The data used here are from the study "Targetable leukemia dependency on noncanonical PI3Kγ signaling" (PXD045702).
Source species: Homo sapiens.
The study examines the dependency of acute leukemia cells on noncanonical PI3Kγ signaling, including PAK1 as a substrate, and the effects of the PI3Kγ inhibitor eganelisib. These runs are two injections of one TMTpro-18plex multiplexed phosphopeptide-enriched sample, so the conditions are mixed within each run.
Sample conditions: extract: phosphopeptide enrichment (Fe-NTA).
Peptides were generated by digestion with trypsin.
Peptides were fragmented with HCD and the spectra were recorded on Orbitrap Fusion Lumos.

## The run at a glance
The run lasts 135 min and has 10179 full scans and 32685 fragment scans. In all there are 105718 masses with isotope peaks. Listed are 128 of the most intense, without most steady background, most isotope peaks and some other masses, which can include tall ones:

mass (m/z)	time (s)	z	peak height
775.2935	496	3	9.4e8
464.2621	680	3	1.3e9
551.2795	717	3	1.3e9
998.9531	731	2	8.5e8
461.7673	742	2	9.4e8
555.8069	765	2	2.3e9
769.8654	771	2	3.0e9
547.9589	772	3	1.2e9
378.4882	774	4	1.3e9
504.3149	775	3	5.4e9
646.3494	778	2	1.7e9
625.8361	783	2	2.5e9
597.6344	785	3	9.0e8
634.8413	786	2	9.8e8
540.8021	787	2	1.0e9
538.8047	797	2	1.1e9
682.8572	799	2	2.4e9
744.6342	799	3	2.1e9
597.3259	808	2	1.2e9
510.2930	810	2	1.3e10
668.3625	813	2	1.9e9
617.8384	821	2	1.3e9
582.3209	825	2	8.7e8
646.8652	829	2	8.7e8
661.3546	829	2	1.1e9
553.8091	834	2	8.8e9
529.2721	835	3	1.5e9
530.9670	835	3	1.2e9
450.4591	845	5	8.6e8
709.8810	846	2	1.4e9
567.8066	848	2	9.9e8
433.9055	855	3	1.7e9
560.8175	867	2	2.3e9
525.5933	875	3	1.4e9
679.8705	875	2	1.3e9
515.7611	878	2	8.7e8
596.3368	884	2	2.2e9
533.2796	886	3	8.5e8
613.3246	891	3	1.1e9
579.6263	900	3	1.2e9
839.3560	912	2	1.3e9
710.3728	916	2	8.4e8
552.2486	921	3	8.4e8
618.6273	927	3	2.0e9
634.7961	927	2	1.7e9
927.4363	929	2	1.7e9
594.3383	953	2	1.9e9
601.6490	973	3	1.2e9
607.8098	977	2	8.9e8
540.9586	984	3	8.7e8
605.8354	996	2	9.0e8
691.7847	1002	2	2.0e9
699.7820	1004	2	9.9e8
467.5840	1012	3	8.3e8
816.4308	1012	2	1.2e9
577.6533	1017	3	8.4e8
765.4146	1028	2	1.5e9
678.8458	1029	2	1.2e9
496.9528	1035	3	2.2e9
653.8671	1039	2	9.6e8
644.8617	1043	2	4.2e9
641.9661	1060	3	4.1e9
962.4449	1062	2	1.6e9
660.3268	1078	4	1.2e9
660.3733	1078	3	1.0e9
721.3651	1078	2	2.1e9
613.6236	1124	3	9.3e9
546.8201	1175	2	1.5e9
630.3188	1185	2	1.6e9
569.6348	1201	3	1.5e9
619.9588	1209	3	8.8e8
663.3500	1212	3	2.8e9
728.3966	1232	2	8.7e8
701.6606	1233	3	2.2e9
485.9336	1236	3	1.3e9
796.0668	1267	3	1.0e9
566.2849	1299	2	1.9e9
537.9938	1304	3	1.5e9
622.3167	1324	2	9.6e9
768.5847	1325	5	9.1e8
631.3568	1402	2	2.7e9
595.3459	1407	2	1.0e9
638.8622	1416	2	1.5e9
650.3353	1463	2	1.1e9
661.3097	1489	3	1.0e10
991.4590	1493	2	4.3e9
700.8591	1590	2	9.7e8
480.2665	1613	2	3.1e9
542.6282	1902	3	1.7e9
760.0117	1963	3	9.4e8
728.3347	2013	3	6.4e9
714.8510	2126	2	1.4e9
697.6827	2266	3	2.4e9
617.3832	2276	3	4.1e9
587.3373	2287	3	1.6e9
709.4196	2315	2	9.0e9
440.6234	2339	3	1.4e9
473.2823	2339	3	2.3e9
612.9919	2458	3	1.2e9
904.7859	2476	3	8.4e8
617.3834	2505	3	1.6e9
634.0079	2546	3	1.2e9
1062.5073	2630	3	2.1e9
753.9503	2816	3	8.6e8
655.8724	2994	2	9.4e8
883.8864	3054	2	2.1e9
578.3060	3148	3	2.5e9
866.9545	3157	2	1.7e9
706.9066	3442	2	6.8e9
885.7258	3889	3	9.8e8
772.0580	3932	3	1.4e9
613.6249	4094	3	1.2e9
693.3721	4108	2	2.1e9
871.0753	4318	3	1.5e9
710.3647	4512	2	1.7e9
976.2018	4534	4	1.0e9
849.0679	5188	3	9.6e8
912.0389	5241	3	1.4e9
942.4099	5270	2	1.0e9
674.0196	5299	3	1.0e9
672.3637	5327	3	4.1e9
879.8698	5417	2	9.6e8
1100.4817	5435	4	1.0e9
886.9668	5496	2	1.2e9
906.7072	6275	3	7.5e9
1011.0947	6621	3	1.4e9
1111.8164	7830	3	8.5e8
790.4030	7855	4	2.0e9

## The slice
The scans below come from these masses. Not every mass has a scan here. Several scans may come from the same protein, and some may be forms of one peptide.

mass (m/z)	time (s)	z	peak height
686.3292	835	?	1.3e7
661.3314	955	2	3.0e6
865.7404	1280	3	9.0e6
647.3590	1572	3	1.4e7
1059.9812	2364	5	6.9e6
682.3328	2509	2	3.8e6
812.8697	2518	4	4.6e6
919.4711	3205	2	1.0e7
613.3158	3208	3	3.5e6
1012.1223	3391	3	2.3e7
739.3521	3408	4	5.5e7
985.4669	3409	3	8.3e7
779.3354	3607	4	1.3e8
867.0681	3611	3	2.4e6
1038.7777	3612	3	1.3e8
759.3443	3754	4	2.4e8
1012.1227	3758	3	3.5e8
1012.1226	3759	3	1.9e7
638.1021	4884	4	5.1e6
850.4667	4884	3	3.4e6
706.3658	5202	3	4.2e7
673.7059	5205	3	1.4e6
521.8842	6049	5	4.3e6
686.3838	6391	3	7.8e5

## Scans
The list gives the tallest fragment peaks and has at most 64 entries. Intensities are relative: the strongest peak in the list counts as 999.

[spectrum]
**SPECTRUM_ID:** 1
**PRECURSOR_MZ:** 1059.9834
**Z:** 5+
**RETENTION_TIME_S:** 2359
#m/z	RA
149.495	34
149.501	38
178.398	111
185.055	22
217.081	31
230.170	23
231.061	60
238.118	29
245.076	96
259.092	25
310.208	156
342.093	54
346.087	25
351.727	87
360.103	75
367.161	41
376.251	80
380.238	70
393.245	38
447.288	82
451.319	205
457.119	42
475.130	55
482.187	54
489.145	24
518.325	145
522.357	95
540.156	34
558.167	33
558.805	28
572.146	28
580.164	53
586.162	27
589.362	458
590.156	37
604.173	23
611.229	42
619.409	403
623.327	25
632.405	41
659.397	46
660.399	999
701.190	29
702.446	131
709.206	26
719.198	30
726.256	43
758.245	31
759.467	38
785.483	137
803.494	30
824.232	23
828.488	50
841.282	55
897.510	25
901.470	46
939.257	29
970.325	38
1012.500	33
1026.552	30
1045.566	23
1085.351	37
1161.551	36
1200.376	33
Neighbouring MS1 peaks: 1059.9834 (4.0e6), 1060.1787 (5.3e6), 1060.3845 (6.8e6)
Plausible peptides: no peptide assigned

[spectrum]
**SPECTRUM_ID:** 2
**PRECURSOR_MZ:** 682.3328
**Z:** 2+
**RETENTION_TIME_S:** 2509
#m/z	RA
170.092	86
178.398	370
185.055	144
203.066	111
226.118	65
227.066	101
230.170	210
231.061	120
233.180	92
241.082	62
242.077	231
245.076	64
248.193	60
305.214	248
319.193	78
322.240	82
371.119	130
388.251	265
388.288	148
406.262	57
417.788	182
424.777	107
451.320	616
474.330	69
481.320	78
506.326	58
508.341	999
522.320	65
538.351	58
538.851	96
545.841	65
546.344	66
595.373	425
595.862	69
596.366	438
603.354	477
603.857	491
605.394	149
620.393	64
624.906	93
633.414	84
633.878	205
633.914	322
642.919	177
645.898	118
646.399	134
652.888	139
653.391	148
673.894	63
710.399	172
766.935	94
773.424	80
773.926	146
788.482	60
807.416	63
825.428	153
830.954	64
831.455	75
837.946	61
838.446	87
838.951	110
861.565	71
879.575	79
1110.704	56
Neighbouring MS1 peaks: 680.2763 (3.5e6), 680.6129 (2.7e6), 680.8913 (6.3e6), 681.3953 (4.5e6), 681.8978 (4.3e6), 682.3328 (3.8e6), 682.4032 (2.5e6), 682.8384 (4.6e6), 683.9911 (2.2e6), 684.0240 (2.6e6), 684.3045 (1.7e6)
Plausible peptides: not identified

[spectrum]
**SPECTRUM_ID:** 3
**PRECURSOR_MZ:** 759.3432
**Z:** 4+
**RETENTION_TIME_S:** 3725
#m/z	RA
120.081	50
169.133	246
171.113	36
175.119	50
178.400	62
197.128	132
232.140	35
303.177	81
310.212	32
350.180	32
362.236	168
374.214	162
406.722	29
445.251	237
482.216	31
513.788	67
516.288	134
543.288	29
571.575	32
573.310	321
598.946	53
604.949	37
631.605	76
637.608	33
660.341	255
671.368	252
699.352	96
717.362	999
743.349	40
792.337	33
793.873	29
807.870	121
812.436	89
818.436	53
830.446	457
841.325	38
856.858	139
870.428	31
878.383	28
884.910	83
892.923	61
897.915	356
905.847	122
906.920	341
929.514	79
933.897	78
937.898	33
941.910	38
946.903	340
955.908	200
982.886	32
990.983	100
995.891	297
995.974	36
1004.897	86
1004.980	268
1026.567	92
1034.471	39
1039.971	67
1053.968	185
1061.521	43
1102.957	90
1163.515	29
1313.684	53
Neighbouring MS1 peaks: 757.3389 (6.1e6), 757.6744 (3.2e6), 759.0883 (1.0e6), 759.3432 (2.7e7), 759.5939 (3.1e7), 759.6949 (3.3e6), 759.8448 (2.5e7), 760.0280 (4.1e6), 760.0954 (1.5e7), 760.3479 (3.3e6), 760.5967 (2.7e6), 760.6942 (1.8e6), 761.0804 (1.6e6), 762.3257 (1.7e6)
Plausible peptides:
  [TMTpro]-GPPDFS[Phospho]S[Phospho]DEEREPTPVLGSGAAAAGR [99%]
Assigned peaks:
120.081,Imm-F
169.133,int. PV-CO
171.113,int. LG
175.119,y1
197.128,int. PV
232.140,y2
303.177,y3
310.212,int. PVL
350.180,y9-H2O(2+)
362.236,b1
374.214,y4
406.722,y10-H2O(2+)
445.251,y5
513.788,y12(2+)
516.288,y6
573.310,y7
660.341,y8
671.368,b4
699.352,y9-H2O
717.362,y9
792.337,b11-H3PO4(2+)
812.436,y10-H2O
818.436,b5
830.446,y10
841.325,b11(2+)
856.858,b12-H3PO4(2+)
905.847,b12(2+)
929.514,y11
955.908,b14-H3PO4(2+)
995.891,b14-H2O(2+)
1004.897,b14(2+)
1026.567,y12
1053.968,b16-H3PO4(2+)
1102.957,b16(2+)

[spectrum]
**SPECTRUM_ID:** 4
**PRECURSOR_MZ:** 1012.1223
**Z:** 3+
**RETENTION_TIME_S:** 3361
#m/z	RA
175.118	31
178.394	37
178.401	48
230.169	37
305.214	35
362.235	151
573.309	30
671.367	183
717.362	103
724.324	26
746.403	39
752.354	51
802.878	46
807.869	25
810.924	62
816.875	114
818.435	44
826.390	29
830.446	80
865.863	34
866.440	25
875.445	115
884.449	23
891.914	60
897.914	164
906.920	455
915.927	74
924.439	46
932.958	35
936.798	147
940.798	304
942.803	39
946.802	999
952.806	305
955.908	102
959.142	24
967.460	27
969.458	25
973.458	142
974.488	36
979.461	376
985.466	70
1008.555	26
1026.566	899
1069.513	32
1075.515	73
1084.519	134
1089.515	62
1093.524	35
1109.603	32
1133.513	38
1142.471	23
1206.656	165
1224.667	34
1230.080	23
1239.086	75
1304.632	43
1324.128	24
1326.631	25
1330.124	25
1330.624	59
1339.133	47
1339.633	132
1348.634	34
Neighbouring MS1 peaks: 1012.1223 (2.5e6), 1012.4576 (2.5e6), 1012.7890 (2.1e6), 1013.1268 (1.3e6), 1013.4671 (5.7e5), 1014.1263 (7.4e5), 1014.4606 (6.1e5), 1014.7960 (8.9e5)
The same neutral mass as scan 3, at another charge, but 6 min earlier. A modification may sit on another residue here, which would move the fragments between the two sites. Recurring here: that scan's b1, b4, b5, y1, y7, y9, y10 and y12.
Plausible peptides:
  [TMTpro]-GPPDFS[Phospho]SDEEREPT[Phospho]PVLGSGAAAAGR [50%]
  [TMTpro]-GPPDFSS[Phospho]DEEREPT[Phospho]PVLGSGAAAAGR [45%]
Localization is not certain.
Assigned peaks for the leading candidate:
175.118,y1
305.214,cleaved tag
362.235,b1
573.309,y7
671.367,b4
717.362,y9
746.403,y16-H3PO4(2+)
752.354,b11-H3PO4(2+)
810.924,y17-H3PO4(2+)
816.875,b12-H3PO4(2+)
818.435,b5
830.446,y10
865.863,b12(2+)
875.445,y18-H3PO4(2+)
915.927,y18-NH3(2+)
924.439,y18(2+)
932.958,y19-H3PO4(2+)
955.908,b14-H3PO4(2+)
974.488,b7-H3PO4
979.461,prec-H3PO4(3+)
1008.555,y12-H2O
1026.566,y12
1089.515,b8-H3PO4
1109.603,y13-H3PO4
1133.513,y22-H3PO4(2+)
1206.656,y14-H3PO4
1304.632,y14

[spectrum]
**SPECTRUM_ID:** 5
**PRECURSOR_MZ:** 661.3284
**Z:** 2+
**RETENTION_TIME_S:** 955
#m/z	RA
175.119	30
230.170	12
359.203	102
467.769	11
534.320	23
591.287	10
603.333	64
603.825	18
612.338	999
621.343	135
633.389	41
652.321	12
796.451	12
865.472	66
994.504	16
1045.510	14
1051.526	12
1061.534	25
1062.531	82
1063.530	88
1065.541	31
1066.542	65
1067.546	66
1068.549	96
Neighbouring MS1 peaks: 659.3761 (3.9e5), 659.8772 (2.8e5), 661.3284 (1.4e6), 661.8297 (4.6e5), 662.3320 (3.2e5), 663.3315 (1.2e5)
Plausible peptides:
  [TMTpro]-GATVYS[Phospho]PSR [99%]
Assigned peaks:
175.119,y1
359.203,y3
534.320,b3
591.287,y5-H3PO4
612.338,prec-H3PO4(2+)
633.389,b4
652.321,prec-H2O(2+)
796.451,b5
865.472,b6-H3PO4

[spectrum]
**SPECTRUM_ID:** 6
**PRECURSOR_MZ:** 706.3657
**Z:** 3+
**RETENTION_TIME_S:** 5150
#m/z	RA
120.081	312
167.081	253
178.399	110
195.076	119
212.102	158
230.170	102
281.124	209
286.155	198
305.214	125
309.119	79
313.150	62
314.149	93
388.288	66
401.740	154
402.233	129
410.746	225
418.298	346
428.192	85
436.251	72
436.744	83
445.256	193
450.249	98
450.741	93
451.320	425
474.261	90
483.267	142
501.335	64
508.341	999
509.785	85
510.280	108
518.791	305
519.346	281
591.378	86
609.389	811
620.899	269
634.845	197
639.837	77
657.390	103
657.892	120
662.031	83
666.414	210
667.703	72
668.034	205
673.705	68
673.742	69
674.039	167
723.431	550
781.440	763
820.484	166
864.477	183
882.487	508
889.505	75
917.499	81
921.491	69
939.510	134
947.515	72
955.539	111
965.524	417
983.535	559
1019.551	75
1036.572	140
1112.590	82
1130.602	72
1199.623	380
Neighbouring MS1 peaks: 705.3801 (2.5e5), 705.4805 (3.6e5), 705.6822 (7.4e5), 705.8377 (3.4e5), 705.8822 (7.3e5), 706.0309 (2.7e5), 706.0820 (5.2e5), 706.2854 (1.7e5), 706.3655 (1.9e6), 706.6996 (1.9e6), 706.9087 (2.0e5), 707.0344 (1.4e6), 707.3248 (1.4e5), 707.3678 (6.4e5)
Plausible peptides:
  [TMTpro]-LTFDTTFS[Phospho]PNTGK[TMTpro] [99%]
Assigned peaks:
120.081,Imm-F
212.102,int. PN
305.214,cleaved tag
313.150,int. PNT
401.740,y5-H2O(2+)
402.233,y5-NH3(2+)
410.746,y5(2+)
418.298,b1
445.256,y6-H3PO4(2+)
451.320,y1
501.335,b2-H2O
508.341,y2
518.791,y7-H3PO4(2+)
519.346,b2
591.378,y3-H2O
609.389,y3
666.414,b3
673.705,prec-H3PO4(3+)
723.431,y4
781.440,b4
820.484,y5
864.477,b5-H2O
882.487,b5
889.505,y6-H3PO4
955.539,a6
965.524,b6-H2O
983.535,b6
1036.572,y7-H3PO4
1112.590,b7-H2O
1130.602,b7
1199.623,b8-H3PO4

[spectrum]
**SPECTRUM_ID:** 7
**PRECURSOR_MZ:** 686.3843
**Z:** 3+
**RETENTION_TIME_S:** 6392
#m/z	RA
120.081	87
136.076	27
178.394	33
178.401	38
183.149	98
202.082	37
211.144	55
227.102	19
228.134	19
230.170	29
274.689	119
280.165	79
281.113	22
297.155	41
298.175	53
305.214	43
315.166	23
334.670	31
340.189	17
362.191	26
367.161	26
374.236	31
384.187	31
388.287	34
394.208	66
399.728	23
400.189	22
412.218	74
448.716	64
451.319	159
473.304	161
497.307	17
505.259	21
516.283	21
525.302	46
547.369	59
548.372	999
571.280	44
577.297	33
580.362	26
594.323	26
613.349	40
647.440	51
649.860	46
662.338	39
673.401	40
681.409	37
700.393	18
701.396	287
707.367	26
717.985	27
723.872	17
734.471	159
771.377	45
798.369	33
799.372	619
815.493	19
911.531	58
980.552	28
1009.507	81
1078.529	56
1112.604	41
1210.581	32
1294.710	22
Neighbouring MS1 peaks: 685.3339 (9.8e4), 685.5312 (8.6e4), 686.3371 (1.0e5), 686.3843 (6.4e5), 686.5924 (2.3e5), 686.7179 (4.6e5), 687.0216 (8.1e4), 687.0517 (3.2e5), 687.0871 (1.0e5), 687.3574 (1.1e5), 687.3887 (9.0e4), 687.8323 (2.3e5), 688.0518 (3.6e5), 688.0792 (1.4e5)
Plausible peptides:
  [TMTpro]-S[Phospho]VPMPLSNISVPK[TMTpro] [99%]
Assigned peaks:
183.149,int. PL-CO
202.082,int. SN
211.144,int. PL
228.134,int. NI
274.689,y2(2+)
280.165,int. PLS-H2O
297.155,int. LSN-H2O
298.175,int. PLS
305.214,cleaved tag
315.166,int. LSN
412.218,int. PLSN
451.319,y1
473.304,b2-H3PO4
525.302,int. PLSNI
548.372,y2
571.280,b2
647.440,y3
701.396,b4-H3PO4
734.471,y4
771.377,a4
799.372,b4
911.531,b6-H3PO4
1009.507,b6
1078.529,b7-H2O
1112.604,b8-H3PO4
1210.581,b8

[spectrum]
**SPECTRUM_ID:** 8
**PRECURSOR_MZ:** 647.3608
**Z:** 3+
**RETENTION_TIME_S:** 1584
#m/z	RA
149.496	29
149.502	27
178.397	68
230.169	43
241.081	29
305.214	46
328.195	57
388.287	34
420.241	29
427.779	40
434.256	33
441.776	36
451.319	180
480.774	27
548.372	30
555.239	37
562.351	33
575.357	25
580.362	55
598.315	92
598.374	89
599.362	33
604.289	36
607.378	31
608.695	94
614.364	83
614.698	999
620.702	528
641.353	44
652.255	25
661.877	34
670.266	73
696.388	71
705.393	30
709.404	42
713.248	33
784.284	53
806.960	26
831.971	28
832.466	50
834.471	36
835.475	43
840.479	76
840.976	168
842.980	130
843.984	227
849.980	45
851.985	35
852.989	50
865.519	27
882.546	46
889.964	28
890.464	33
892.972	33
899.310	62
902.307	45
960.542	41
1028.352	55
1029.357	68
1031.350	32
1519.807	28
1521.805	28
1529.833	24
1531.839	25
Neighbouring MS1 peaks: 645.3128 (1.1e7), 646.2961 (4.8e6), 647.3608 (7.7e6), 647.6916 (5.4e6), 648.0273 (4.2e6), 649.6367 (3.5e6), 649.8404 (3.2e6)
Plausible peptides:
  [TMTpro]-NRPPLPAGTNS[Phospho]K[TMTpro] [85%]
Assigned peaks:
305.214,cleaved tag
328.195,b3-NH3(2+)
441.776,b5(2+)
451.319,y1
480.774,y7-H3PO4(2+)
575.357,b2
614.698,prec-H3PO4(3+)
641.353,prec-H2O(3+)
661.877,b10(2+)
696.388,b11-H3PO4(2+)
865.519,b5-NH3
882.546,b5
960.542,y7-H3PO4
1521.805,y11

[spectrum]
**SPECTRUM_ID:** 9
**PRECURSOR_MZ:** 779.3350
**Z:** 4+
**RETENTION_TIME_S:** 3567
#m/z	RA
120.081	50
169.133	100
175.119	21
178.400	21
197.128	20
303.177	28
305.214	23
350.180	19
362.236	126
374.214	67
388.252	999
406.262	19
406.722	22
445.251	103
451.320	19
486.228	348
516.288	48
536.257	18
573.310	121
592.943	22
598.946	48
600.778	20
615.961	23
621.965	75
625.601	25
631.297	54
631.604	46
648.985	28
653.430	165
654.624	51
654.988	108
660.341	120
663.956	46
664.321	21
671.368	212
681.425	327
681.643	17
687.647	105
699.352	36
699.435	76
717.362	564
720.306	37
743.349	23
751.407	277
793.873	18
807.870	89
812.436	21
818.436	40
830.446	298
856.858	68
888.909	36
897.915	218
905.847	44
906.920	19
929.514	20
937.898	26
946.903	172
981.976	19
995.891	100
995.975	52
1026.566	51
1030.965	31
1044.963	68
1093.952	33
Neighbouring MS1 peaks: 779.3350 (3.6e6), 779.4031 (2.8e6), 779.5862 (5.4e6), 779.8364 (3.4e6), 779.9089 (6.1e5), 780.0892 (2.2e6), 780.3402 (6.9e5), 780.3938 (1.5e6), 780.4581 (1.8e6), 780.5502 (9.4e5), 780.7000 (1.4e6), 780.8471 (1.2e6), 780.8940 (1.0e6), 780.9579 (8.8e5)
Relative to scan 3, the neutral mass is about 79.97 Da heavier. Shared peaks include scan 3's y5, y6, y7, y8, y9, y10, y11 and y12.
Plausible peptides:
  [TMTpro]-GPPDFS[Phospho]S[Phospho]DEEREPT[Phospho]PVLGSGAAAAGR [95%]
Assigned peaks:
120.081,Imm-F
175.119,y1
303.177,y3
305.214,cleaved tag
350.180,y9-H2O(2+)
362.236,b1
374.214,y4
406.722,y10-H2O(2+)
445.251,y5
516.288,y6
573.310,y7
660.341,y8
671.368,b4
699.352,y9-H2O
717.362,y9
812.436,y10-H2O
818.436,b5
830.446,y10
856.858,b12-H3PO4(2+)
905.847,b12(2+)
929.514,y11
995.891,b14-H3PO4(2+)
1026.566,y12
1093.952,b16-H3PO4(2+)

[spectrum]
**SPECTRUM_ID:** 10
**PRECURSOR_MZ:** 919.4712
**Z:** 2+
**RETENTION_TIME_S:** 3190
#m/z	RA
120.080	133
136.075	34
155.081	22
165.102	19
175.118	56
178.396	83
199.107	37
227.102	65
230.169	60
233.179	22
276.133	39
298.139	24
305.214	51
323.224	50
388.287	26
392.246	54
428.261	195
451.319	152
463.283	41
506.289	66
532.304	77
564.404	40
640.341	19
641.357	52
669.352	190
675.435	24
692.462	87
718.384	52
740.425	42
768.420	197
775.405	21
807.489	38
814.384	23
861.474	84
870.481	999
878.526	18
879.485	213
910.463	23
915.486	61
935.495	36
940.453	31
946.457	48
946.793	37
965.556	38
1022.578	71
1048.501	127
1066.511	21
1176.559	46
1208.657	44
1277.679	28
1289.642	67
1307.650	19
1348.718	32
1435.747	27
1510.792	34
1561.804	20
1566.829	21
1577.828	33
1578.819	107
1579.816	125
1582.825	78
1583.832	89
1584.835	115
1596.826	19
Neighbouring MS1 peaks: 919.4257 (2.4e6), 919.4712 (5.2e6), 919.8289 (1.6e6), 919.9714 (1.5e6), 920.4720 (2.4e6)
Plausible peptides:
  [TMTpro]-SAS[Phospho]WGSADQLK[TMTpro] [99%]
Assigned peaks:
305.214,cleaved tag
392.246,b1
451.319,y1
463.283,b2
532.304,b3-H3PO4
564.404,y2
675.435,y3-NH3
692.462,y3
718.384,b4-H3PO4
775.405,b5-H3PO4
807.489,y4
870.481,prec-H3PO4(2+)
878.526,y5
910.463,prec-H2O(2+)
965.556,y6
1022.578,y7
1048.501,b8-H3PO4
1176.559,b9-H3PO4
1208.657,y8
1277.679,y9-H3PO4
1289.642,b10-H3PO4
1348.718,y10-H3PO4

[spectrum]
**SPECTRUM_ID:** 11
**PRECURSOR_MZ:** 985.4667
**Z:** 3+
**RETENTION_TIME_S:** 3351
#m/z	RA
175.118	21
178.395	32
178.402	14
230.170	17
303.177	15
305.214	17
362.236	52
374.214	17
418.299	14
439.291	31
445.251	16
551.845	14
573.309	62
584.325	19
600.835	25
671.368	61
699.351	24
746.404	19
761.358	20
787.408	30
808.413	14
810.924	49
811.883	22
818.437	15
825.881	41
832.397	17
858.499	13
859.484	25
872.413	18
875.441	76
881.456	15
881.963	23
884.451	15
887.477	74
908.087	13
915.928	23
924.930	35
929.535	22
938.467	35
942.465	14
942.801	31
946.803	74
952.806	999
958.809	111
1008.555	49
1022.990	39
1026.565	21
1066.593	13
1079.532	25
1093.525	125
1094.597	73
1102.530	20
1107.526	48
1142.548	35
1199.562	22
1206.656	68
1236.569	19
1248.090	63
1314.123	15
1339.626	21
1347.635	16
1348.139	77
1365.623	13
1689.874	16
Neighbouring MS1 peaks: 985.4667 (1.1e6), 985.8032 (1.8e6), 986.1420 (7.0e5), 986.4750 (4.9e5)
Compared with scan 3, the neutral mass is about 79.97 Da lighter. Shared peaks include scan 3's b1, b4, b5, y1, y3, y4, y5 and y7.
Plausible peptides:
  [TMTpro]-GPPDFSSDEEREPTPVLGS[Phospho]GAAAAGR [95%]
Assigned peaks:
175.118,y1
303.177,y3
305.214,cleaved tag
362.236,b1
374.214,y4
445.251,y5
573.309,y7
671.368,b4
699.351,y9-H3PO4
746.404,y16-H3PO4(2+)
761.358,b11(2+)
810.924,y17-H3PO4(2+)
818.437,b5
825.881,b12(2+)
875.441,y18-H3PO4(2+)
915.928,b14-H2O(2+)
924.930,b14(2+)
952.806,prec-H3PO4(3+)
1008.555,y12-H3PO4
1022.990,b16(2+)
1079.532,b17(2+)
1093.525,y22-H3PO4(2+)
1107.526,b8
1142.548,b19-H3PO4(2+)
1199.562,y24-H3PO4(2+)
1206.656,y14-H3PO4
1236.569,b9
1248.090,y25-H3PO4(2+)

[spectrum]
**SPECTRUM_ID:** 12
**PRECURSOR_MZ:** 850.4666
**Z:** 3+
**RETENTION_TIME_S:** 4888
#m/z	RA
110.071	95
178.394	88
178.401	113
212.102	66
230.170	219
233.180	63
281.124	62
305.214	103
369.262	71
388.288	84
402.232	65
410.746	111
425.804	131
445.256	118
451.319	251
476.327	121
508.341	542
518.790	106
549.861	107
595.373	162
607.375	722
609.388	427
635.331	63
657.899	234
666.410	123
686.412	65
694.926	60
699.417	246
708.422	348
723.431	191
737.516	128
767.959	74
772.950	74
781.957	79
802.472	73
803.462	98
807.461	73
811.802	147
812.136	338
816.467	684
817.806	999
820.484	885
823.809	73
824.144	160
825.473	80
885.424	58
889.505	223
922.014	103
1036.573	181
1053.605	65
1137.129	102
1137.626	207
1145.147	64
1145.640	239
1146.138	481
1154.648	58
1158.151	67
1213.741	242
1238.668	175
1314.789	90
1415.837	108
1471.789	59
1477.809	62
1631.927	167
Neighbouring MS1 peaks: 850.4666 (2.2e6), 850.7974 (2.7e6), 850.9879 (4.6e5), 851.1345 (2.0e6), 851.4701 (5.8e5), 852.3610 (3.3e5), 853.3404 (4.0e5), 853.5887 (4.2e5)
Relative to scan 6, this peptide measures about 432.30 Da heavier. The peaks in common include that scan's y1, y2, y3, y4, y5 and y5(2+). Shifted by that mass: scan 6's b4 to 1213.741 (b5 here), b5 to 1314.789 (b6 here), b6 to 1415.837 (b7 here).
Plausible peptides:
  [TMTpro]-K[TMTpro]LTFDTTFS[Phospho]PNTGK[TMTpro] [99%]
Assigned peaks:
212.102,int. PN
305.214,cleaved tag
369.262,b1(2+)
402.232,y5-NH3(2+)
410.746,y5(2+)
425.804,b2(2+)
445.256,y6-H3PO4(2+)
451.319,y1
476.327,b3(2+)
508.341,y2
518.790,y7-H3PO4(2+)
549.861,b4(2+)
607.375,b5(2+)
609.388,y3
657.899,b6(2+)
699.417,b7-H2O(2+)
708.422,b7(2+)
723.431,y4
737.516,b1
772.950,b8-H2O(2+)
781.957,b8(2+)
802.472,y5-H2O
803.462,y5-NH3
816.467,b9-H3PO4(2+)
817.806,prec-H3PO4(3+)
820.484,y5
889.505,y6-H3PO4
922.014,b11-H3PO4(2+)
1036.573,y7-H3PO4
1137.626,y8-H3PO4
1213.741,b5
1238.668,y9-H3PO4
1314.789,b6
1415.837,b7
1631.927,b9-H3PO4

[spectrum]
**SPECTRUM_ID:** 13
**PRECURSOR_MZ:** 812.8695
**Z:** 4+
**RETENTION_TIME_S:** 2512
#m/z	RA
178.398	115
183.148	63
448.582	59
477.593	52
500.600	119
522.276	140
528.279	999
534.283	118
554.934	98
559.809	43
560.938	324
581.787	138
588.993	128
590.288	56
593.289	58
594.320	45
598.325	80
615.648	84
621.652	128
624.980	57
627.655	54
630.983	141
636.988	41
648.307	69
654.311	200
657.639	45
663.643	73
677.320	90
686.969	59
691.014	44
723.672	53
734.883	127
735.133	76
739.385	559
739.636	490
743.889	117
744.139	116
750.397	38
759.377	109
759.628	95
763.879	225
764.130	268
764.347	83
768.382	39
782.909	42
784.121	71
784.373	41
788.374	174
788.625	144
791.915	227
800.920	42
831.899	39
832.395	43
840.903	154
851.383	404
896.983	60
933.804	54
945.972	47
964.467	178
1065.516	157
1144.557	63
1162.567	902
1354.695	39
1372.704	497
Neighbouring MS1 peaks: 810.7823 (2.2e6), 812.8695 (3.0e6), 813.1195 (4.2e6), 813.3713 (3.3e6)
Plausible peptides:
  [TMTpro]-LREQGTES[Phospho]RSS[Phospho]T[Phospho]PLPTISSSAENTR [30%]
  [TMTpro]-LREQGTES[Phospho]RS[Phospho]ST[Phospho]PLPTISSSAENTR [30%]
  [TMTpro]-LREQGTES[Phospho]RS[Phospho]S[Phospho]TPLPTISSSAENTR [15%]
  [TMTpro]-LREQGTESRS[Phospho]S[Phospho]T[Phospho]PLPTISSSAENTR [5%]
Localization is not certain.
Assigned peaks for the leading candidate:
559.809,b7(2+)
581.787,y11(2+)
590.288,y5
594.320,b8-H3PO4(2+)
677.320,y6
764.347,y7
788.374,prec-H3PO4(4+)
788.625,prec-H3PO4(4+) 13C
851.383,y8
964.467,y9
1065.516,y10
1144.557,y11-H2O
1162.567,y11
1354.695,y13-H2O
1372.704,y13

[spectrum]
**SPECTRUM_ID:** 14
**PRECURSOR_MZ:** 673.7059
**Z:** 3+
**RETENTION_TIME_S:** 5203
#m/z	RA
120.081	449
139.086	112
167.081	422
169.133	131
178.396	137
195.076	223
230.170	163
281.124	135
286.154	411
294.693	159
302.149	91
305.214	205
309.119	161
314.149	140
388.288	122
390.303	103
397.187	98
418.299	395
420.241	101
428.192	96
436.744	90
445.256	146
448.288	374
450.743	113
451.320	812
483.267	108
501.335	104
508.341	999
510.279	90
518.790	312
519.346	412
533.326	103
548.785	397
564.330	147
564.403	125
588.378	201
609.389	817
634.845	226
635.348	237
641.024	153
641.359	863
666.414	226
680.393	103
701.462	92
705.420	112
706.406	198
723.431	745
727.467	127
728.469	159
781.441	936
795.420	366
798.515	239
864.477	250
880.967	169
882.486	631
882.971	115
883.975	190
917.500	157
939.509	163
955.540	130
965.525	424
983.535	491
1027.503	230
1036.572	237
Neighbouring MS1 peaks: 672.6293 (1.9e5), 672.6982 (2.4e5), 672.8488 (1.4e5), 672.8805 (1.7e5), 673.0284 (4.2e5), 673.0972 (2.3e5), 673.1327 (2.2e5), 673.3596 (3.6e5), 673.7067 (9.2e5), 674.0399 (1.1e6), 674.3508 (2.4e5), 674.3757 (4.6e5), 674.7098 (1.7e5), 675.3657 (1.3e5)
Compared with scan 6, this peptide measures about 97.98 Da lighter. Recurring here: scan 6's b3, b4, b5, b6, y1, y2, y3 and y4.
Plausible peptides:
  [TMTpro]-LTFDTTFS[Dehydrated]PNTGK[TMTpro] [85%]
Assigned peaks:
120.081,Imm-F
139.086,int. S[Dehydrated]P-CO
167.081,int. S[Dehydrated]P
281.124,int. S[Dehydrated]PN
305.214,cleaved tag
314.149,int. FS[Dehydrated]P
390.303,a1
418.299,b1
428.192,int. FS[Dehydrated]PN
436.744,y6-NH3(2+)
445.256,y6(2+)
451.320,y1
501.335,b2-H2O
508.341,y2
510.279,y7-NH3(2+)
518.790,y7(2+)
519.346,b2
609.389,y3
666.414,b3
705.420,y4-H2O
706.406,y4-NH3
723.431,y4
781.441,b4
864.477,b5-H2O
882.486,b5
955.540,a6
965.525,b6-H2O
983.535,b6
1036.572,y7

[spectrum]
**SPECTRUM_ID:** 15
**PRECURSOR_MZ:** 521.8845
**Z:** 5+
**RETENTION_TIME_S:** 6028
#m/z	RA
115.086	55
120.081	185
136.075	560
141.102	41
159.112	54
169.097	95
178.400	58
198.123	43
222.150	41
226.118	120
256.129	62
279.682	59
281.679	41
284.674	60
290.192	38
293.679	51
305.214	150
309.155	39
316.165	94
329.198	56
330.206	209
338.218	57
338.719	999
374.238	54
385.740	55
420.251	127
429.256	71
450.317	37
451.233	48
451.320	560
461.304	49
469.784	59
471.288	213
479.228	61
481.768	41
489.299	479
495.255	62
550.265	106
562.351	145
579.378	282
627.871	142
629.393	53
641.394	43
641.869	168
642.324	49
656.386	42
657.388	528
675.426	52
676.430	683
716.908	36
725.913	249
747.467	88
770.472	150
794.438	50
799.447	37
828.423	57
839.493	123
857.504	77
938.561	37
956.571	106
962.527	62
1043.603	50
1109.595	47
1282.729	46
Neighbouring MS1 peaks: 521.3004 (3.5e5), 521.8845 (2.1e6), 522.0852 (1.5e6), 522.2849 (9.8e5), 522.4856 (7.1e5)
Plausible peptides:
  [TMTpro]-PSPAISVSVS[Phospho]APAFYAPQK[TMTpro] [80%]
  [TMTpro]-PSPAISVS[Phospho]VSAPAFYAPQK[TMTpro] [15%]
Localization is not certain.
Assigned peaks for the leading candidate:
120.081,Imm-F
136.075,Imm-Y
141.102,int. PA-CO
169.097,int. PA
198.123,int. PQ-CO
226.118,int. PQ
256.129,int. SPA
281.679,y2-NH3(2+)
290.192,y2(2+)
305.214,cleaved tag
316.165,int. PAF
330.206,y3-NH3(2+)
338.719,y3(2+)
374.238,y4(2+)
451.320,y1
461.304,a2
471.288,b2-H2O
479.228,int. PAFY
489.299,b2
550.265,int. PAFYA
562.351,y2-NH3
579.378,y2
629.393,a4
657.388,b4
676.430,y3
747.467,y4
770.472,b5
839.493,b6-H2O
857.504,b6
938.561,b7-H2O
956.571,b7
1043.603,b8
1282.729,b11-H3PO4

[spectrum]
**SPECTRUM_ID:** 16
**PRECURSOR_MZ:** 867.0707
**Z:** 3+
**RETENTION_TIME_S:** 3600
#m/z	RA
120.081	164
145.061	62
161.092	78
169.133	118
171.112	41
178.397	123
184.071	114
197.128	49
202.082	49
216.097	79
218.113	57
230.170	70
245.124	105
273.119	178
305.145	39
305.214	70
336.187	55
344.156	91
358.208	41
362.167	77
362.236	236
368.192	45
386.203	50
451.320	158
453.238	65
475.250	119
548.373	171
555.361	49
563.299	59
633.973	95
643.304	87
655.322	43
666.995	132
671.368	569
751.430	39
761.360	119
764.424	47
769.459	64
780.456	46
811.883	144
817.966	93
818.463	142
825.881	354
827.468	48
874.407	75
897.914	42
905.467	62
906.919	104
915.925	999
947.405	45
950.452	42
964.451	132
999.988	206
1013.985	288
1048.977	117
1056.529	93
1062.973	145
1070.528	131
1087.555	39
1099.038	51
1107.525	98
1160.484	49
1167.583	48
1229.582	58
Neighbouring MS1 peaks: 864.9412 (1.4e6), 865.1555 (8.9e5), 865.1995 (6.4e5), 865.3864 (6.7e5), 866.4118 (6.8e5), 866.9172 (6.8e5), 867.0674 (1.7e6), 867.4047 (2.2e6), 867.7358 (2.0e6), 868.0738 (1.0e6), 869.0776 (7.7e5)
Compared with scan 11, this peptide measures about 355.19 Da lighter. Recurring here: scan 11's b1, b4, b8, b11(2+) and b12(2+).
Plausible peptides:
  [TMTpro]-GPPDFSSDEEREPT[Phospho]PVLGSGAA [95%]
  [TMTpro]-GPPDFSSDEEREPPT[Phospho]VLGSGAA [5%]
These differ by one swap of neighbours.
Assigned peaks for the leading candidate:
120.081,Imm-F
145.061,int. GS
161.092,y2
169.133,int. PV-CO
171.112,int. LG
184.071,int. GSG-H2O
197.128,int. PV
202.082,int. GSG
216.097,int. SGA
218.113,y3
273.119,int. GSGA
305.145,y4
305.214,cleaved tag
344.156,y5-H2O
362.167,y5
362.236,b1
475.250,y6
671.368,b4
761.360,b11(2+)
825.881,b12(2+)
874.407,b13(2+)
905.467,b6
915.925,b14-H3PO4(2+)
964.451,b15-H3PO4(2+)
1013.985,b16-H3PO4(2+)
1062.973,b16(2+)
1070.528,b17-H3PO4(2+)
1099.038,b18-H3PO4(2+)
1107.525,b8

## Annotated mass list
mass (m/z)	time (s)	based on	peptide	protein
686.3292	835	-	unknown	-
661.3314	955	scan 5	[TMTpro]-GATVYS[Phospho]PSR	SETD5
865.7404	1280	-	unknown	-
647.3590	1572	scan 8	[TMTpro]-NRPPLPAGTNS[Phospho]K[TMTpro]	TMPO
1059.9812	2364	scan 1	unknown	-
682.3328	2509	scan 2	unknown	-
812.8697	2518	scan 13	[TMTpro]-LREQGTES[Phospho]RSS[Phospho]T[Phospho]PLPTISSSAENTR (only a guess)	TMPO, if the peptide is right
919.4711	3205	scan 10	[TMTpro]-SAS[Phospho]WGSADQLK[TMTpro]	GLCCI1
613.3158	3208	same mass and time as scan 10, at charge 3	[TMTpro]-SAS[Phospho]WGSADQLK[TMTpro]	GLCCI1
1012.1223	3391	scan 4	[TMTpro]-GPPDFS[Phospho]SDEEREPT[Phospho]PVLGSGAAAAGR (site uncertain)	TMPO
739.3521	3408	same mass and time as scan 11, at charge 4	[TMTpro]-GPPDFSSDEEREPTPVLGS[Phospho]GAAAAGR	TMPO
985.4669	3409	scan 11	[TMTpro]-GPPDFSSDEEREPTPVLGS[Phospho]GAAAAGR	TMPO
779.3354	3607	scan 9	[TMTpro]-GPPDFS[Phospho]S[Phospho]DEEREPT[Phospho]PVLGSGAAAAGR	TMPO
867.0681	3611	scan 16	[TMTpro]-GPPDFSSDEEREPT[Phospho]PVLGSGAA	TMPO
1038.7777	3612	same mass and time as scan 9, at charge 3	[TMTpro]-GPPDFS[Phospho]S[Phospho]DEEREPT[Phospho]PVLGSGAAAAGR	TMPO
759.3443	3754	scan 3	[TMTpro]-GPPDFS[Phospho]S[Phospho]DEEREPTPVLGSGAAAAGR	TMPO
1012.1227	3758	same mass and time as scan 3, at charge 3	[TMTpro]-GPPDFS[Phospho]S[Phospho]DEEREPTPVLGSGAAAAGR	TMPO
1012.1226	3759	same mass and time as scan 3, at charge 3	[TMTpro]-GPPDFS[Phospho]S[Phospho]DEEREPTPVLGSGAAAAGR	TMPO
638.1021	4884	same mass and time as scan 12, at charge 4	[TMTpro]-K[TMTpro]LTFDTTFS[Phospho]PNTGK[TMTpro]	VDAC2
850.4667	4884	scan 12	[TMTpro]-K[TMTpro]LTFDTTFS[Phospho]PNTGK[TMTpro]	VDAC2
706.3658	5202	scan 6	[TMTpro]-LTFDTTFS[Phospho]PNTGK[TMTpro]	VDAC2
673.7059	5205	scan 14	[TMTpro]-LTFDTTFS[Dehydrated]PNTGK[TMTpro]	VDAC2
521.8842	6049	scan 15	[TMTpro]-PSPAISVSVS[Phospho]APAFYAPQK[TMTpro] (site uncertain)	ZYX
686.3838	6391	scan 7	[TMTpro]-S[Phospho]VPMPLSNISVPK[TMTpro]	GLCCI1

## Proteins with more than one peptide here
- Scans 3, 4, 8, 9, 11 and 16: 3 peptides of Lamina-associated polypeptide 2, isoforms beta/gamma (TMPO, P42167). These scans cover residues 49-86 of its 454 residues. Scan 13 may belong here too.
- Scans 6, 12 and 14: 2 peptides of Non-selective voltage-gated ion channel VDAC2 (VDAC2, P45880). These scans cover residues 107-120 of its 294 residues.
- Scans 7 and 10: 2 peptides of Glucocorticoid-induced transcript 1 protein (GLCCI1, Q86VQ1). These scans cover residues 221-231 and 277-289 of its 547 residues.